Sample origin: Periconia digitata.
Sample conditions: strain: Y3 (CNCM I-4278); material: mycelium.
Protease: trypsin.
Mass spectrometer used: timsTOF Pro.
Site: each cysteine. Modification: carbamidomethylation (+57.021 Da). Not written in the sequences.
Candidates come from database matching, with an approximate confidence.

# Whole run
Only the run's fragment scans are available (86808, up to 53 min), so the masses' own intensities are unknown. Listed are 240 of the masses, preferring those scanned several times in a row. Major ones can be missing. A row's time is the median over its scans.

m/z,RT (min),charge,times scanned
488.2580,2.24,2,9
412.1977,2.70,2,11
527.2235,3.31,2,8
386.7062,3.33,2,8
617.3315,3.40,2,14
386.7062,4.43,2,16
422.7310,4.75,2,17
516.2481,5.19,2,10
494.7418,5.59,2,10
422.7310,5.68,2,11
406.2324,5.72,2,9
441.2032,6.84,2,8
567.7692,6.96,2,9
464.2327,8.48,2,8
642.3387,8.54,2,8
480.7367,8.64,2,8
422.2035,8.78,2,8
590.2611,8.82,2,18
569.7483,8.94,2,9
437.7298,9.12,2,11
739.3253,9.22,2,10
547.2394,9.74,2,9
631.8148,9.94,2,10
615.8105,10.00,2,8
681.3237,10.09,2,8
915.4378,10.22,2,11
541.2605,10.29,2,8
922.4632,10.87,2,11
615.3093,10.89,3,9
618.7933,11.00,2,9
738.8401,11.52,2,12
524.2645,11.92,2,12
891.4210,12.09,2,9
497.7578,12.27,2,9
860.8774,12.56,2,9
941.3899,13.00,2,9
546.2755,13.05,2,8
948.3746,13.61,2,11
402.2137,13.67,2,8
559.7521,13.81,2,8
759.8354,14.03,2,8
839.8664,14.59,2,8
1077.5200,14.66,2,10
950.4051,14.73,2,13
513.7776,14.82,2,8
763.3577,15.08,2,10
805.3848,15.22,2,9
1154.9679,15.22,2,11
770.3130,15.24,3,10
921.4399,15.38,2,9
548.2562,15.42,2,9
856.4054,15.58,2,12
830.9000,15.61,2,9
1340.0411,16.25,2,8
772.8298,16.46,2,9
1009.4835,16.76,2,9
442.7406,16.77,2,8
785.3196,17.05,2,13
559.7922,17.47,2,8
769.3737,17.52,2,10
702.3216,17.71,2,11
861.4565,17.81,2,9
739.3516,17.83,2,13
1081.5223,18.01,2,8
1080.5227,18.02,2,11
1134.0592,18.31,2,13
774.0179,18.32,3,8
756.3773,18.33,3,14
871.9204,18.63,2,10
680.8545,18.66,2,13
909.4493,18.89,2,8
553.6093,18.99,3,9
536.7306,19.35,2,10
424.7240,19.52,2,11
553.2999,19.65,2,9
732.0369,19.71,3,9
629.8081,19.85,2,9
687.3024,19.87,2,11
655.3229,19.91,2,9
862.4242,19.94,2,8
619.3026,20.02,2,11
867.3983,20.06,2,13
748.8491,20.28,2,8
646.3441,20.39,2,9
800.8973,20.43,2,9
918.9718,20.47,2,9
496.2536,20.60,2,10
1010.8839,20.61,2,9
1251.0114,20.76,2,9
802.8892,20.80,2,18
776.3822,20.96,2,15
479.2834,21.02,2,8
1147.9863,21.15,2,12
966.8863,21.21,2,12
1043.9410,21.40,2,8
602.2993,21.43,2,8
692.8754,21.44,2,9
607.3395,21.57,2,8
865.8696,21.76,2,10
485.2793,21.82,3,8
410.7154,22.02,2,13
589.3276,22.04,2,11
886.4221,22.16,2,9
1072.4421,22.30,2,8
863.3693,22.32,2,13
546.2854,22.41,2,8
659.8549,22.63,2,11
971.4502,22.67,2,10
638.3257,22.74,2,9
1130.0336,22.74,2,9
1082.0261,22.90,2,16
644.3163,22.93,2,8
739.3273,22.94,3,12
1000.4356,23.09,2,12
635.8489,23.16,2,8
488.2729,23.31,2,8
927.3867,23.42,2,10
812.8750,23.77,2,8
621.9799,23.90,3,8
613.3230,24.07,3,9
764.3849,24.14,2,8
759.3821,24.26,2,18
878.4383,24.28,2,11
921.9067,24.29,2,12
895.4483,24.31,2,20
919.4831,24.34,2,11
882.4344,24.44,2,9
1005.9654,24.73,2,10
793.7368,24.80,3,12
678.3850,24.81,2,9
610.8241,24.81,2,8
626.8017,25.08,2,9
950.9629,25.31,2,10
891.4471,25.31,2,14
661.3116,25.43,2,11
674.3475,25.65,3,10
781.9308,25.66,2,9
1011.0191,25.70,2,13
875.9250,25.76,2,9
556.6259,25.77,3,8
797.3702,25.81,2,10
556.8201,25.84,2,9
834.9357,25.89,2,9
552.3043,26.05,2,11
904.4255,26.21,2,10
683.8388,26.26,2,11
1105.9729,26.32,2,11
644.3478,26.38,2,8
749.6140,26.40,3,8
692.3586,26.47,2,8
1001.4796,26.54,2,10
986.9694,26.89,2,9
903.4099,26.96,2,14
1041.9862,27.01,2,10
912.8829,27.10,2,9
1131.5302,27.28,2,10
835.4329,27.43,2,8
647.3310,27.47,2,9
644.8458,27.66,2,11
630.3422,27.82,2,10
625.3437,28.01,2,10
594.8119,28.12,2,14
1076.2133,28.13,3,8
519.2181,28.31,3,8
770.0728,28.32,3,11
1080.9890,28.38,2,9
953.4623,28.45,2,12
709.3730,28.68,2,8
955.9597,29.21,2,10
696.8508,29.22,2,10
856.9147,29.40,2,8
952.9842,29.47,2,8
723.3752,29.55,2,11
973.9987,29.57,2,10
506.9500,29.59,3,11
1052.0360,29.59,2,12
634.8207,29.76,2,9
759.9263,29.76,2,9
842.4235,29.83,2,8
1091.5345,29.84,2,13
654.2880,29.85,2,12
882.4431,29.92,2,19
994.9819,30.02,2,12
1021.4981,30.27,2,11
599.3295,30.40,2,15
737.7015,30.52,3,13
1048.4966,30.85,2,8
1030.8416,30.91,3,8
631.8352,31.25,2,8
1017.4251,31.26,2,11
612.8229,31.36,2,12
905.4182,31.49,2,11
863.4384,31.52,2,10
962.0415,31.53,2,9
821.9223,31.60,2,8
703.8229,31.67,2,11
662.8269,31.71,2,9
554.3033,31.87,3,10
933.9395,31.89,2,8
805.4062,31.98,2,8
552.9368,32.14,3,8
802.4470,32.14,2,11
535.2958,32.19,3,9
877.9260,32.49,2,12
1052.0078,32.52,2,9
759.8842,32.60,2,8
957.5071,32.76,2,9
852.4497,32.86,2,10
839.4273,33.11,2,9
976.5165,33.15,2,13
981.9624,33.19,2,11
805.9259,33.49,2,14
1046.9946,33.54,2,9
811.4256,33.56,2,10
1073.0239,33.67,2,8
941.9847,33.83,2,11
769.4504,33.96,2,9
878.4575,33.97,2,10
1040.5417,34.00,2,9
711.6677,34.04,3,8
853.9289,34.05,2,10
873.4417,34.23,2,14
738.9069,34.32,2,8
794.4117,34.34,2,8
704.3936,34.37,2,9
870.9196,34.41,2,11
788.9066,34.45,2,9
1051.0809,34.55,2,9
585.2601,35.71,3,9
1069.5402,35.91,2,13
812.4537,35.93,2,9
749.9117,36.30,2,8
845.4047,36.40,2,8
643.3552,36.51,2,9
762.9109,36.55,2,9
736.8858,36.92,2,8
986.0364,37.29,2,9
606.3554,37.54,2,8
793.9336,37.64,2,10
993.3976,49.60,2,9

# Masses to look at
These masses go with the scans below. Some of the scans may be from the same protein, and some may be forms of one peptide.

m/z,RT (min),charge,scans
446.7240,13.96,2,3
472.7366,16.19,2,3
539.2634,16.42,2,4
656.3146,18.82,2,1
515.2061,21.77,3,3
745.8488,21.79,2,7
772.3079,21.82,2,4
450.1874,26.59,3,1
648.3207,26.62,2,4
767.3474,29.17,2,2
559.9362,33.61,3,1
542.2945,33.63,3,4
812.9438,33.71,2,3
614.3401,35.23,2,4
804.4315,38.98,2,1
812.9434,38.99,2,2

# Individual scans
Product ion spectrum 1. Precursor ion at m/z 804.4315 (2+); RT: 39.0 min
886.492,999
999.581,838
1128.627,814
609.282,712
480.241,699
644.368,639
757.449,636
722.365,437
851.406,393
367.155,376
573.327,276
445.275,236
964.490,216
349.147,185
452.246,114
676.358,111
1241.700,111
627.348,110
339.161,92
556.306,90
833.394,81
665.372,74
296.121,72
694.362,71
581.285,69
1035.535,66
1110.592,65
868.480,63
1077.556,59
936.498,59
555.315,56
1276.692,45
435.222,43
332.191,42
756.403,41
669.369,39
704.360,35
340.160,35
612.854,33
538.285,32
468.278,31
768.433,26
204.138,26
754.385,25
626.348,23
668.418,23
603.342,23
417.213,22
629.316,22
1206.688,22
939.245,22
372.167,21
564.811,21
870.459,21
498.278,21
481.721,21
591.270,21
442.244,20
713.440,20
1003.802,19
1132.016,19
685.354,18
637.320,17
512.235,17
Sequences that fit: {"(-17.03)-QPSALELEIAQIQGK": "secure"}
Assigned peaks: 296.12 b3, 332.19 y3, 339.16 a4, 349.15 b4-H2O, 367.16 b4, 445.28 y4, 452.25 a5, 480.24 b5, 556.31 y5-NH3, 564.81 y10^2, 573.33 y5, 581.29 a6, 591.27 b6-H2O, 609.28 b6, 627.35 y6-NH3, 644.37 y6, 704.36 b7-H2O, 722.37 b7, 757.45 y7, 833.39 b8-H2O, 851.41 b8, 868.48 y8-H2O, 886.49 y8, 936.50 a9, 964.49 b9, 999.58 y9, 1035.54 b10, 1128.63 y10, 1241.70 y11

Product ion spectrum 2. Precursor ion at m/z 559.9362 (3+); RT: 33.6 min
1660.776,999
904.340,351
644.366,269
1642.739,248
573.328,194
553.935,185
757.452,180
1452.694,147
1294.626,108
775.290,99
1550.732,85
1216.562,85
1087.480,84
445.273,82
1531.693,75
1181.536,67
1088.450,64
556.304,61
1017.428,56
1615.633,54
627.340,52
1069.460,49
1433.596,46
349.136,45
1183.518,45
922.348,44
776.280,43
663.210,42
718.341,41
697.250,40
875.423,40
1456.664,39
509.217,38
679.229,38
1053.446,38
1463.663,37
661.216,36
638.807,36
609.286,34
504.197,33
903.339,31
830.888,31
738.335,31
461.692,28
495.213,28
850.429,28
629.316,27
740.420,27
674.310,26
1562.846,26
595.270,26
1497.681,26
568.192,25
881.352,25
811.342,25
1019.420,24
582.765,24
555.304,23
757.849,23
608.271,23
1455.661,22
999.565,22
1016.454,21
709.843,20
Against scan 1, this peptide measures about 69.94 Da heavier. Shared peaks include that scan's y4, y5, y6, y7 and y9. Shifted by that mass: that scan's b6 to 679.23.
Sequences that fit: {"QPSALELEIAQIQGK with an iron(III) ion in place of three protons (+52.911 Da); the site is not settled": "probable"}
Assigned peaks: 445.27 y4, 553.94 parent-H2O^3, 556.30 y5-NH3, 573.33 y5, 582.77 y10-NH3^2, 627.34 y6-NH3, 638.81 y11-H2O^2, 644.37 y6, 661.22 b6-H2O, 679.23 b6, 718.34 y13-NH3^2, 740.42 y7-NH3, 757.45 y7, 775.29 b7-NH3, 903.34 b8-H2O, 904.34 b8-NH3, 999.57 y9, 1017.43 b9-NH3, 1087.48 b10-H2O, 1088.45 b10-NH3, 1181.54 y10, 1294.63 y11, 1452.69 y13, 1456.66 b13-H2O, 1531.69 b14

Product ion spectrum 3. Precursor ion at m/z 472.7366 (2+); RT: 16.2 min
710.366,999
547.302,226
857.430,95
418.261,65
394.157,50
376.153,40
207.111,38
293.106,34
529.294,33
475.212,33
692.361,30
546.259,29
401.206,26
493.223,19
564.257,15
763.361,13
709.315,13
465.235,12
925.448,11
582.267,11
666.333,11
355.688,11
Sequences that fit: {"SFYETVAK": "secure"}
Assigned peaks: 207.11 a2, 355.69 y6^2, 394.16 int(YET), 418.26 y4, 493.22 int(YETV), 529.29 y5-H2O, 547.30 y5, 709.32 b6-H2O, 710.37 y6, 857.43 y7

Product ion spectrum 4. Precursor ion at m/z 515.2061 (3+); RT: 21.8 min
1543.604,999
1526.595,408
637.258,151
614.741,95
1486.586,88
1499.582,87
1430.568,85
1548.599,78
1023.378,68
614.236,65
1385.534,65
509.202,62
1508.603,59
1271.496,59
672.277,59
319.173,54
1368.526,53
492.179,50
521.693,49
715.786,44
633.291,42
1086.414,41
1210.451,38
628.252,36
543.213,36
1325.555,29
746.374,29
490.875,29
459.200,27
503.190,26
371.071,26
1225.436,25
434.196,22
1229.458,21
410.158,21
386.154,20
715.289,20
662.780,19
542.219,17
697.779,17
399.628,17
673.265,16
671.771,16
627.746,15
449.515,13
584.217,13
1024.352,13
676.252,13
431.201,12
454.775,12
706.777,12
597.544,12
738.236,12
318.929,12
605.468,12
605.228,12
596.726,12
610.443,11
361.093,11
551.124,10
Sequences that fit: no confident match

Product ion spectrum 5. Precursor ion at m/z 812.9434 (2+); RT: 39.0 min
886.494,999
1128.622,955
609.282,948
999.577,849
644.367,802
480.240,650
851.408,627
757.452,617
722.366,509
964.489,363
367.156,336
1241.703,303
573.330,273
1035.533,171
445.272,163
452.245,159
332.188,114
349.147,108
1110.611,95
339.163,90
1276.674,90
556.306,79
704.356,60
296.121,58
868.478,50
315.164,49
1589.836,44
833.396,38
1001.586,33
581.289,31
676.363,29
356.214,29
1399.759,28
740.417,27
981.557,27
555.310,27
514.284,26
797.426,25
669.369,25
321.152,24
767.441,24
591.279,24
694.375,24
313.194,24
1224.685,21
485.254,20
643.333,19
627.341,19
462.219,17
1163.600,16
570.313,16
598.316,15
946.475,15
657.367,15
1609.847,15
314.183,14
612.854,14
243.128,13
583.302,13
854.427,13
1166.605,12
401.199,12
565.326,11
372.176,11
Against scan 1, this peptide measures about 17.02 Da heavier. The peaks in common include that scan's y4, y5, y6, y7, y8, y9, y10 and y11.
Sequences that fit: {"QPSALELEIAQIQGK": "secure"}
Assigned peaks: 296.12 b3-NH3, 315.16 y3-NH3, 332.19 y3, 356.21 int(LEL), 367.16 b4-NH3, 372.18 int(ELE), 401.20 int(SALE), 445.27 y4, 480.24 b5-NH3, 485.25 int(LELE), 556.31 y5-NH3, 573.33 y5, 609.28 b6-NH3, 627.34 y6-NH3, 644.37 y6, 722.37 b7-NH3, 740.42 y7-NH3, 757.45 y7, 851.41 b8-NH3, 868.48 y8-H2O, 886.49 y8, 964.49 b9-NH3, 981.56 y9-H2O, 999.58 y9, 1035.53 b10-NH3, 1110.61 y10-H2O, 1128.62 y10, 1163.60 b11-NH3, 1224.69 y11-NH3, 1241.70 y11, 1276.67 b12-NH3, 1399.76 y13

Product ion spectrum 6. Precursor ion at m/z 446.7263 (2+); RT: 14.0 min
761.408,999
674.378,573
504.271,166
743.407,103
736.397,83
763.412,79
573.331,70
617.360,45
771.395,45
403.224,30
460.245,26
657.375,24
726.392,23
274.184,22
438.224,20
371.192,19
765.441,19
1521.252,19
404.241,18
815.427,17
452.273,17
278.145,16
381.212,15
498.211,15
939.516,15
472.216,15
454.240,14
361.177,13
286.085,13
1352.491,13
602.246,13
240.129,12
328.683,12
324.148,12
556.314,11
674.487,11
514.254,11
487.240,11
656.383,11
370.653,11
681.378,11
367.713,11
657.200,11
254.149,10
Sequences that fit: {"MSGLTEVR": "secure"}
Assigned peaks: 274.18 y2, 328.68 y6-H2O^2, 381.21 y7^2, 403.22 y3, 438.22 parent-NH3^2, 472.22 b5-H2O, 487.24 y4-NH3, 504.27 y4, 617.36 y5, 674.38 y6, 743.41 y7-H2O, 761.41 y7

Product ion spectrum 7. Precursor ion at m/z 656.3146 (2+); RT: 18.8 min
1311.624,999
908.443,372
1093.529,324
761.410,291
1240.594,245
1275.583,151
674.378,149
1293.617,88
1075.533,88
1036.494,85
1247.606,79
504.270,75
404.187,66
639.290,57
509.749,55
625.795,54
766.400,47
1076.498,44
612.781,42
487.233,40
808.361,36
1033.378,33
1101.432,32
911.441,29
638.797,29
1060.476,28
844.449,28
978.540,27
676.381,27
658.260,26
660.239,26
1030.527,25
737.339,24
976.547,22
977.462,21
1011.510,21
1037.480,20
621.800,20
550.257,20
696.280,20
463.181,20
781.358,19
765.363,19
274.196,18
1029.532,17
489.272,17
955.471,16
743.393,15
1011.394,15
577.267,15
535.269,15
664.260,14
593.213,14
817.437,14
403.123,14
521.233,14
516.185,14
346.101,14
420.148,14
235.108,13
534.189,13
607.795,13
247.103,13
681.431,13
Against scan 6, this peptide measures about 419.18 Da heavier. Shared peaks include scan 6's y4, y6 and y7.
Sequences that fit: {"AFGQM(+15.99)SGLTEVR": "secure"}
Assigned peaks: 404.19 b4, 420.15 int(GQM(+15.99)S), 504.27 y4, 509.75 y9-H2O^2, 534.19 b5-NH3, 674.38 y6, 743.39 y7-H2O, 761.41 y7, 808.36 b8, 844.45 y8-CH4SO, 908.44 y8, 1036.49 y9, 1075.53 y10-H2O, 1076.50 y10-NH3, 1093.53 y10, 1240.59 y11, 1311.62 parent

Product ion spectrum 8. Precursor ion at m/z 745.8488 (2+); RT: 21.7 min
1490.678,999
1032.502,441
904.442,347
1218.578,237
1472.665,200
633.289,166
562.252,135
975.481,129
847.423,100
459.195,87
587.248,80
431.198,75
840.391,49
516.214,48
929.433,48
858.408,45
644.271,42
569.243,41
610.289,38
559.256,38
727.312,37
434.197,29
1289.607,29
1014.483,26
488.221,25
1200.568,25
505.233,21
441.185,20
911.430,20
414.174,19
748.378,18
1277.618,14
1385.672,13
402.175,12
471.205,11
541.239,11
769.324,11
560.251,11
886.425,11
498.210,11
Sequences that fit: {"GGSAWGAGTLAGADGSR": "secure"}
Assigned peaks: 402.18 int(GSAW), 431.20 a5, 434.20 y4, 441.19 b5-H2O, 459.20 b5, 488.22 a6, 498.21 b6-H2O, 505.23 y5, 516.21 b6, 559.26 a7, 562.25 y6, 569.24 b7-H2O, 587.25 b7, 633.29 y7, 644.27 b8, 727.31 b9-H2O, 840.39 b10-H2O, 847.42 y9, 858.41 b10, 886.43 y10-H2O, 904.44 y10, 911.43 b11-H2O, 929.43 b11, 975.48 y11, 1014.48 y12-H2O, 1032.50 y12, 1200.57 y13-H2O, 1218.58 y13, 1289.61 y14, 1490.68 parent

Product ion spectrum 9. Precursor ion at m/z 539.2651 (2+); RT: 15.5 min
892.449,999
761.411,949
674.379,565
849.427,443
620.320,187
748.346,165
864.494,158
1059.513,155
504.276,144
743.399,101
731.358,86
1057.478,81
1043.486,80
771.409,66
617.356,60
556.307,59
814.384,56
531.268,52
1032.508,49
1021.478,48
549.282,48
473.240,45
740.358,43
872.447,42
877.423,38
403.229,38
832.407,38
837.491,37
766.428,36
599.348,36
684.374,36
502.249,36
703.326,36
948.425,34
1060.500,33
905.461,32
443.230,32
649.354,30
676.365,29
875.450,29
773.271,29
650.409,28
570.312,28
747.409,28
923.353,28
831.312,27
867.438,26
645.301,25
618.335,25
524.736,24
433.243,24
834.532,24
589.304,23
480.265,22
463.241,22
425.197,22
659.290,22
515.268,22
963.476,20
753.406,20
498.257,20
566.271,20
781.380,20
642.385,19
Relative to scan 6, this peptide measures about 185.08 Da heavier. Shared peaks include that scan's y3, y4, y5, y6 and y7.
Sequences that fit: {"GQMSGLTEVR": "secure"}
Assigned peaks: 403.23 y3, 502.25 y9-NH3^2, 504.28 y4, 599.35 y5-H2O, 617.36 y5, 674.38 y6, 743.40 y7-H2O, 761.41 y7, 892.45 y8

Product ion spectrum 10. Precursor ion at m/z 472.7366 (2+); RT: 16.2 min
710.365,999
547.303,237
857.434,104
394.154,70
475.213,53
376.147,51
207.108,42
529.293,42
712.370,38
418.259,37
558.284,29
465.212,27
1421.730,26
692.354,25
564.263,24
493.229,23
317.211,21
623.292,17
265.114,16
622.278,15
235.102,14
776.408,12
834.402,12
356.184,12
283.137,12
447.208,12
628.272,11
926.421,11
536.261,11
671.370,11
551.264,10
The same precursor as scan 3 and at about the same time. Shared peaks include scan 3's y4, y5, y6 and y7.
Sequences that fit: {"SFYETVAK": "secure"}
Assigned peaks: 207.11 a2, 235.10 b2, 317.21 y3, 376.15 int(YET-H2O), 394.15 int(YET), 418.26 y4, 529.29 y5-H2O, 547.30 y5, 692.35 y6-H2O, 710.37 y6, 857.43 y7

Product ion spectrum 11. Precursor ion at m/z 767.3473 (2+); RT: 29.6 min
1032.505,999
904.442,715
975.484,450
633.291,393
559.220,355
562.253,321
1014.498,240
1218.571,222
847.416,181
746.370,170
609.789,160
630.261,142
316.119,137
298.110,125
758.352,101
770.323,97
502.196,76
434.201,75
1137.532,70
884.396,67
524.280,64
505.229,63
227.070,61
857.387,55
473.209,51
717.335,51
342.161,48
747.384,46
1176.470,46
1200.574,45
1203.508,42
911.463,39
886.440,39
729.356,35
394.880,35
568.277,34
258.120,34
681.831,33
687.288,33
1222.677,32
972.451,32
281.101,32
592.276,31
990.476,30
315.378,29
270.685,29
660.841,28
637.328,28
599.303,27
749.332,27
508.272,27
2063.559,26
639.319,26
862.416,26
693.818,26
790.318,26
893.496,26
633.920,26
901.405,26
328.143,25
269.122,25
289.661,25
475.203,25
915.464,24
Compared with scan 8, the neutral mass is about 43.00 Da heavier. Recurring here: scan 8's y5, y6, y7, y9, y10, y11, y12 and y13. Shifted by that mass: that scan's b5 to 502.20, b6 to 559.22, b10 to 901.41, b11 to 972.45.
Sequences that fit: {"(+43.01)-GGSAWGAGTLAGADGSR": "probable"}
Assigned peaks: 258.12 int(AW), 298.11 b4-H2O, 316.12 b4, 434.20 y4, 502.20 b5, 505.23 y5, 559.22 b6, 562.25 y6, 609.79 y13^2, 630.26 b7, 633.29 y7, 687.29 b8, 717.34 y16^2, 729.36 y8-NH3, 746.37 y8, 758.35 parent-H2O^2, 770.32 b9-H2O, 847.42 y9, 886.44 y10-H2O, 901.41 b10, 904.44 y10, 972.45 b11, 975.48 y11, 1014.50 y12-H2O, 1032.51 y12, 1200.57 y13-H2O, 1218.57 y13

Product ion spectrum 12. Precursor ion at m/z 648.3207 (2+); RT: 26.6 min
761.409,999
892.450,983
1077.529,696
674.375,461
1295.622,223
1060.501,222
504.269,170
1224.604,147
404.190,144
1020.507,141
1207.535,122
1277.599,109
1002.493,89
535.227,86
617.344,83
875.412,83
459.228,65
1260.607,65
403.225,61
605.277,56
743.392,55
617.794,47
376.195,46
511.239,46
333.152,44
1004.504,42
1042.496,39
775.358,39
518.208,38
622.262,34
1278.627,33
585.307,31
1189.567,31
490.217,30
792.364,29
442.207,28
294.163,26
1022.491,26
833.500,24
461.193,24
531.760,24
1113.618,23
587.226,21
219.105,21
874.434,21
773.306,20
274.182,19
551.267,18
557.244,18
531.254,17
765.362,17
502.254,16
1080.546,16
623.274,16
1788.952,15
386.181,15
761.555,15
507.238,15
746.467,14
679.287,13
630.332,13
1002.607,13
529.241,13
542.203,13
Relative to scan 7, this peptide measures about 15.99 Da lighter. The peaks in common include that scan's b4, y4, y6 and y7. Moved by the same mass: that scan's b8 to 792.36, y8 to 892.45, y9 to 1020.51, y10 to 1077.53, y11 to 1224.60.
Sequences that fit: {"AFGQMSGLTEVR": "secure"}
Assigned peaks: 274.18 y2, 333.15 int(FGQ), 376.20 a4, 386.18 b4-H2O, 403.23 y3, 404.19 b4, 502.25 y9-NH3^2, 504.27 y4, 507.24 a5, 518.21 b5-NH3, 535.23 b5, 622.26 b6, 674.38 y6, 679.29 b7, 743.39 y7-H2O, 761.41 y7, 792.36 b8, 874.43 y8-H2O, 875.41 b9-H2O, 892.45 y8, 1002.49 y9-H2O, 1020.51 y9, 1060.50 y10-NH3, 1077.53 y10, 1224.60 y11

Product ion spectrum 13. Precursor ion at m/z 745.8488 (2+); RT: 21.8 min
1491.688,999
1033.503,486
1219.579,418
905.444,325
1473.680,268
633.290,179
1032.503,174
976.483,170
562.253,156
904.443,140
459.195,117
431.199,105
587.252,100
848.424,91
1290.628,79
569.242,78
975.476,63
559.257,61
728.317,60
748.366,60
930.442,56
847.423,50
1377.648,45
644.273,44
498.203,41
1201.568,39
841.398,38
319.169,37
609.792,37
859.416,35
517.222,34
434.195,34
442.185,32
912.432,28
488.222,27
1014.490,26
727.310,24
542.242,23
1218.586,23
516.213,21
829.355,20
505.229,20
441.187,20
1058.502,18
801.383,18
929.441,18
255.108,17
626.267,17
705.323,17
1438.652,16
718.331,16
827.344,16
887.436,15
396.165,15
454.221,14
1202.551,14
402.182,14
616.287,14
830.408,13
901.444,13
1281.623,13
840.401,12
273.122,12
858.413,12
The same precursor as scan 8 and at about the same time. The peaks in common include that scan's y5, y6, y7, y9, y10, y11, y12 and y13.
Sequences that fit: {"GGSAWGAGTLAGADGSR": "secure"}
Assigned peaks: 255.11 b4-H2O, 273.12 b4, 319.17 y3, 431.20 a5, 434.20 y4, 441.19 b5-H2O, 459.20 b5, 488.22 a6, 498.20 b6-H2O, 505.23 y5, 516.21 b6, 559.26 a7, 562.25 y6, 569.24 b7-H2O, 587.25 b7, 609.79 y13^2, 626.27 b8-H2O, 633.29 y7, 644.27 b8, 727.31 b9-H2O, 830.41 a10, 840.40 b10-H2O, 847.42 y9, 858.41 b10, 901.44 a11, 904.44 y10, 929.44 b11, 975.48 y11, 1014.49 y12-H2O, 1032.50 y12, 1218.59 y13

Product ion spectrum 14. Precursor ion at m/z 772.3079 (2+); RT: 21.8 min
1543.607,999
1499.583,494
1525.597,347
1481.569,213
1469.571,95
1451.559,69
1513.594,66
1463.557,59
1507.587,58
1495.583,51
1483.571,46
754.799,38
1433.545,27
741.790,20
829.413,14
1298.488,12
Sequences that fit: unidentified

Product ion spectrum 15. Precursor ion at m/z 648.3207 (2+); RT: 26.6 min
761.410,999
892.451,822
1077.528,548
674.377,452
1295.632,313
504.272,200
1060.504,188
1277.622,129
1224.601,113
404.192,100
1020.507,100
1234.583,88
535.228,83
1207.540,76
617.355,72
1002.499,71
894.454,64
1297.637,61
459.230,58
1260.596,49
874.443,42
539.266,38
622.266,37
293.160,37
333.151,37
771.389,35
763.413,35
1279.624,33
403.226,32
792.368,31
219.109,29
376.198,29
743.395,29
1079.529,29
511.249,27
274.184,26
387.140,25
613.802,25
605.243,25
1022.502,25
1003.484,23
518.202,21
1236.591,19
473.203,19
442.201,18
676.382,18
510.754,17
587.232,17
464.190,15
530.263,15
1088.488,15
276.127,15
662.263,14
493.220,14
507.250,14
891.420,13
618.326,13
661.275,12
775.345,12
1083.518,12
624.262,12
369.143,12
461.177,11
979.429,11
The same precursor as scan 12 and at about the same time. The peaks in common include that scan's y3, y4, y6, y7, y8, y9, y10 and y11.
Sequences that fit: {"AFGQMSGLTEVR": "secure"}
Assigned peaks: 219.11 b2, 274.18 y2, 276.13 b3, 333.15 int(FGQ), 403.23 y3, 404.19 b4, 464.19 int(FGQM), 504.27 y4, 510.75 y9^2, 518.20 b5-NH3, 530.26 y10-H2O^2, 535.23 b5, 539.27 y10^2, 605.24 b6-NH3, 617.36 y5, 622.27 b6, 661.28 b7-H2O, 662.26 b7-NH3, 674.38 y6, 743.40 y7-H2O, 761.41 y7, 775.35 b8-NH3, 792.37 b8, 874.44 y8-H2O, 892.45 y8, 1002.50 y9-H2O, 1003.48 y9-NH3, 1020.51 y9, 1060.50 y10-NH3, 1077.53 y10, 1224.60 y11, 1295.63 parent

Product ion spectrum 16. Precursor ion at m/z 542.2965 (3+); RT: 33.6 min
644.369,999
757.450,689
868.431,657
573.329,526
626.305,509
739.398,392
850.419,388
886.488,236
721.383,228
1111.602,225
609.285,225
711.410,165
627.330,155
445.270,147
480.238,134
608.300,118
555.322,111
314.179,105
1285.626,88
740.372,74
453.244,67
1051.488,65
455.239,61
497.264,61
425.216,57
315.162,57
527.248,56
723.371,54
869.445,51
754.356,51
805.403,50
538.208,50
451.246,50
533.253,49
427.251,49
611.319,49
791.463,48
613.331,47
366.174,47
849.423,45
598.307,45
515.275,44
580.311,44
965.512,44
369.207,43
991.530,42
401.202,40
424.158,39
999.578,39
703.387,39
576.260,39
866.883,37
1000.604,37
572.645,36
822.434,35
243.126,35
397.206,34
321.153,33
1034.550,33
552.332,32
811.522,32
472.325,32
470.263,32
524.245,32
The same neutral mass as scan 5, at another charge, but 5 min earlier. Recurring here: that scan's y4, y5, y6, y7, y8 and y9.
Sequences that fit: {"QPSALELEIAQIQGK": "secure"}
Assigned peaks: 314.18 y6-NH3^2, 315.16 y3-NH3, 366.17 b4-H2O, 369.21 int(PSAL), 427.25 int(ALEL), 445.27 y4, 480.24 b5-NH3, 497.26 b5, 573.33 y5, 608.30 b6-H2O, 609.29 b6-NH3, 626.31 b6, 627.33 y6-NH3, 644.37 y6, 721.38 b7-H2O, 739.40 b7, 757.45 y7, 850.42 b8-H2O, 868.43 b8, 886.49 y8, 999.58 y9, 1034.55 b10-H2O, 1111.60 y10-NH3

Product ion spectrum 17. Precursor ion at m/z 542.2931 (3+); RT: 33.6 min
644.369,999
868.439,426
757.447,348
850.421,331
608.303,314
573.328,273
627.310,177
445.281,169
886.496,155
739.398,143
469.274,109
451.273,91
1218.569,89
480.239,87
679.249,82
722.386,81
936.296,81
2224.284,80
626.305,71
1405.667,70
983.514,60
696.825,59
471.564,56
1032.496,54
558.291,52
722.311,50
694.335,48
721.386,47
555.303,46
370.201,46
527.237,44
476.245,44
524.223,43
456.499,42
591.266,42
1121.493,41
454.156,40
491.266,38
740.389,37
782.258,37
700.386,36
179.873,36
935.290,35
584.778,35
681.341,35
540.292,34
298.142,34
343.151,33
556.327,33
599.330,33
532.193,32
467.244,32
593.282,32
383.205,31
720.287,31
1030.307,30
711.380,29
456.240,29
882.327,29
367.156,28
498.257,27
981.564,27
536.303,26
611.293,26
Same precursor as scan 16 and at about the same time. Recurring here: that scan's b6, b7, b8, y4, y5, y6, y7 and y8.
Sequences that fit: {"QPSALELEIAQIQGK": "secure"}
Assigned peaks: 367.16 b4-NH3, 445.28 y4, 480.24 b5-NH3, 498.26 int(PSALE), 536.30 parent-H2O^3, 573.33 y5, 608.30 b6-H2O, 626.31 b6, 644.37 y6, 700.39 y13^2, 721.39 b7-H2O, 722.39 b7-NH3, 739.40 b7, 740.39 y14-NH3^2, 757.45 y7, 850.42 b8-H2O, 868.44 b8, 886.50 y8, 981.56 y9-H2O

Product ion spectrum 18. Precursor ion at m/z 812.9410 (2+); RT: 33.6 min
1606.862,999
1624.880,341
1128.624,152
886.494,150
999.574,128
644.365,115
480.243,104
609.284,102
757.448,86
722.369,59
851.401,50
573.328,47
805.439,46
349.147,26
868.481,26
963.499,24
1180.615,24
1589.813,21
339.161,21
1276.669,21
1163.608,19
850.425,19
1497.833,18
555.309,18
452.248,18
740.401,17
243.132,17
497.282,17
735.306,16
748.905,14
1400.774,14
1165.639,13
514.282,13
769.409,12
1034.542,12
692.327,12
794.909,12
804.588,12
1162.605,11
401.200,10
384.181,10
Same neutral mass as scan 16, in a different charge state and at about the same time. Recurring here: that scan's y5, y6, y7, y8 and y9.
Sequences that fit: {"QPSALELEIAQIQGK": "secure"}
Assigned peaks: 243.13 int(LE), 384.18 b4, 401.20 int(SALE), 480.24 b5-NH3, 573.33 y5, 609.28 b6-NH3, 644.37 y6, 722.37 b7-NH3, 740.40 y14-NH3^2, 748.91 y14^2, 757.45 y7, 850.43 b8-H2O, 851.40 b8-NH3, 868.48 y8-H2O, 886.49 y8, 963.50 b9-H2O, 999.57 y9, 1034.54 b10-H2O, 1128.62 y10, 1162.61 b11-H2O, 1163.61 b11-NH3, 1180.62 b11, 1276.67 b12-NH3, 1624.88 parent

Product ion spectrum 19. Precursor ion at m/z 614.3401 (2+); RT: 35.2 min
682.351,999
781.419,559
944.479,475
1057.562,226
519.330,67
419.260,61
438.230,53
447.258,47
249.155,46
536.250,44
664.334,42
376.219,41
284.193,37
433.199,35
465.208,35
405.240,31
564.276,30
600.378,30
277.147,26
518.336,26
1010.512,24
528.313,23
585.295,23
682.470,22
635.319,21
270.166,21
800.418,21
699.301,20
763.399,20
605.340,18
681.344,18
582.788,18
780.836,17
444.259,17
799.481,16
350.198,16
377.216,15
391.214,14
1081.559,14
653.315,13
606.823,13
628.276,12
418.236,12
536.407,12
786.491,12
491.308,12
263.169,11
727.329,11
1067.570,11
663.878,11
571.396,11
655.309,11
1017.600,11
Sequences that fit: {"GILYVPFGYAK": "secure"}
Assigned peaks: 284.19 b3, 376.22 int(LYV), 391.21 y7^2, 419.26 a4, 438.23 y4, 447.26 b4, 465.21 int(PFGY), 528.31 b5-H2O, 585.30 y5, 605.34 parent-H2O^2, 682.35 y6, 781.42 y7, 944.48 y8, 1010.51 b9, 1057.56 y9, 1081.56 b10

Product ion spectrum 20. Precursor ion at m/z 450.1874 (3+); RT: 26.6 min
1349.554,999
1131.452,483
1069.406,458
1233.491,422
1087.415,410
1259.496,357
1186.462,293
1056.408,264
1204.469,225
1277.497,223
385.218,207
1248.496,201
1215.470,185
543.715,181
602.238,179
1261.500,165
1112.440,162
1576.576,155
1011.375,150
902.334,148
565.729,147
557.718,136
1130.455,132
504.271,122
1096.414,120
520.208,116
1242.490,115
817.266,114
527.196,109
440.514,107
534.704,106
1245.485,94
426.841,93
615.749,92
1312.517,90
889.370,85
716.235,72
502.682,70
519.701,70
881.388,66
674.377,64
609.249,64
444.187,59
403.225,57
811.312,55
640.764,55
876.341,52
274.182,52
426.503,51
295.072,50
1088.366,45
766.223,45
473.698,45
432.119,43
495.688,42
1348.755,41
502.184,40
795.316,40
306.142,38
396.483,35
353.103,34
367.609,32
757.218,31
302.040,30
Sequences that fit: unknown

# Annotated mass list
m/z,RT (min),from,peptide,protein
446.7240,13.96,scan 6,MSGLTEVR,Flavodoxin-like domain-containing protein (A0A9W4U8N4)
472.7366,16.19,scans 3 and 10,SFYETVAK,Flavodoxin-like domain-containing protein (A0A9W4U8N4)
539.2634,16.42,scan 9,GQMSGLTEVR,Flavodoxin-like domain-containing protein (A0A9W4U8N4)
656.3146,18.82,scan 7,AFGQM(+15.99)SGLTEVR,Flavodoxin-like domain-containing protein (A0A9W4U8N4)
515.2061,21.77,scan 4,unknown,-
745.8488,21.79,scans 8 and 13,GGSAWGAGTLAGADGSR,Flavodoxin-like domain-containing protein (A0A9W4U8N4)
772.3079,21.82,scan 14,unknown,-
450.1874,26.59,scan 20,unknown,-
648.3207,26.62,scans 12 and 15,AFGQMSGLTEVR,Flavodoxin-like domain-containing protein (A0A9W4U8N4)
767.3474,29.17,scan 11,(+43.01)-GGSAWGAGTLAGADGSR,Flavodoxin-like domain-containing protein (A0A9W4U8N4)
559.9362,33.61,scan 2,"QPSALELEIAQIQGK and an iron(III) ion in place of three protons (+52.911 Da), position not fixed by the fragments",Flavodoxin-like domain-containing protein (A0A9W4U8N4)
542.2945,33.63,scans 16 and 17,QPSALELEIAQIQGK,Flavodoxin-like domain-containing protein (A0A9W4U8N4)
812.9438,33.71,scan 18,QPSALELEIAQIQGK,Flavodoxin-like domain-containing protein (A0A9W4U8N4)
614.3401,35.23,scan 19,GILYVPFGYAK,Flavodoxin-like domain-containing protein (A0A9W4U8N4)
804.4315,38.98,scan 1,(-17.03)-QPSALELEIAQIQGK,Flavodoxin-like domain-containing protein (A0A9W4U8N4)
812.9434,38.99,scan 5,QPSALELEIAQIQGK,Flavodoxin-like domain-containing protein (A0A9W4U8N4)

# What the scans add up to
- Scans 1, 2, 3, 5, 6, 7, 8, 9, 10, 11, 12, 13, 15, 16, 17, 18 and 19: 7 peptides of Flavodoxin-like domain-containing protein (PDIGIT_LOCUS4620, A0A9W4U8N4). These scans cover residues 166-228 of its 232 residues.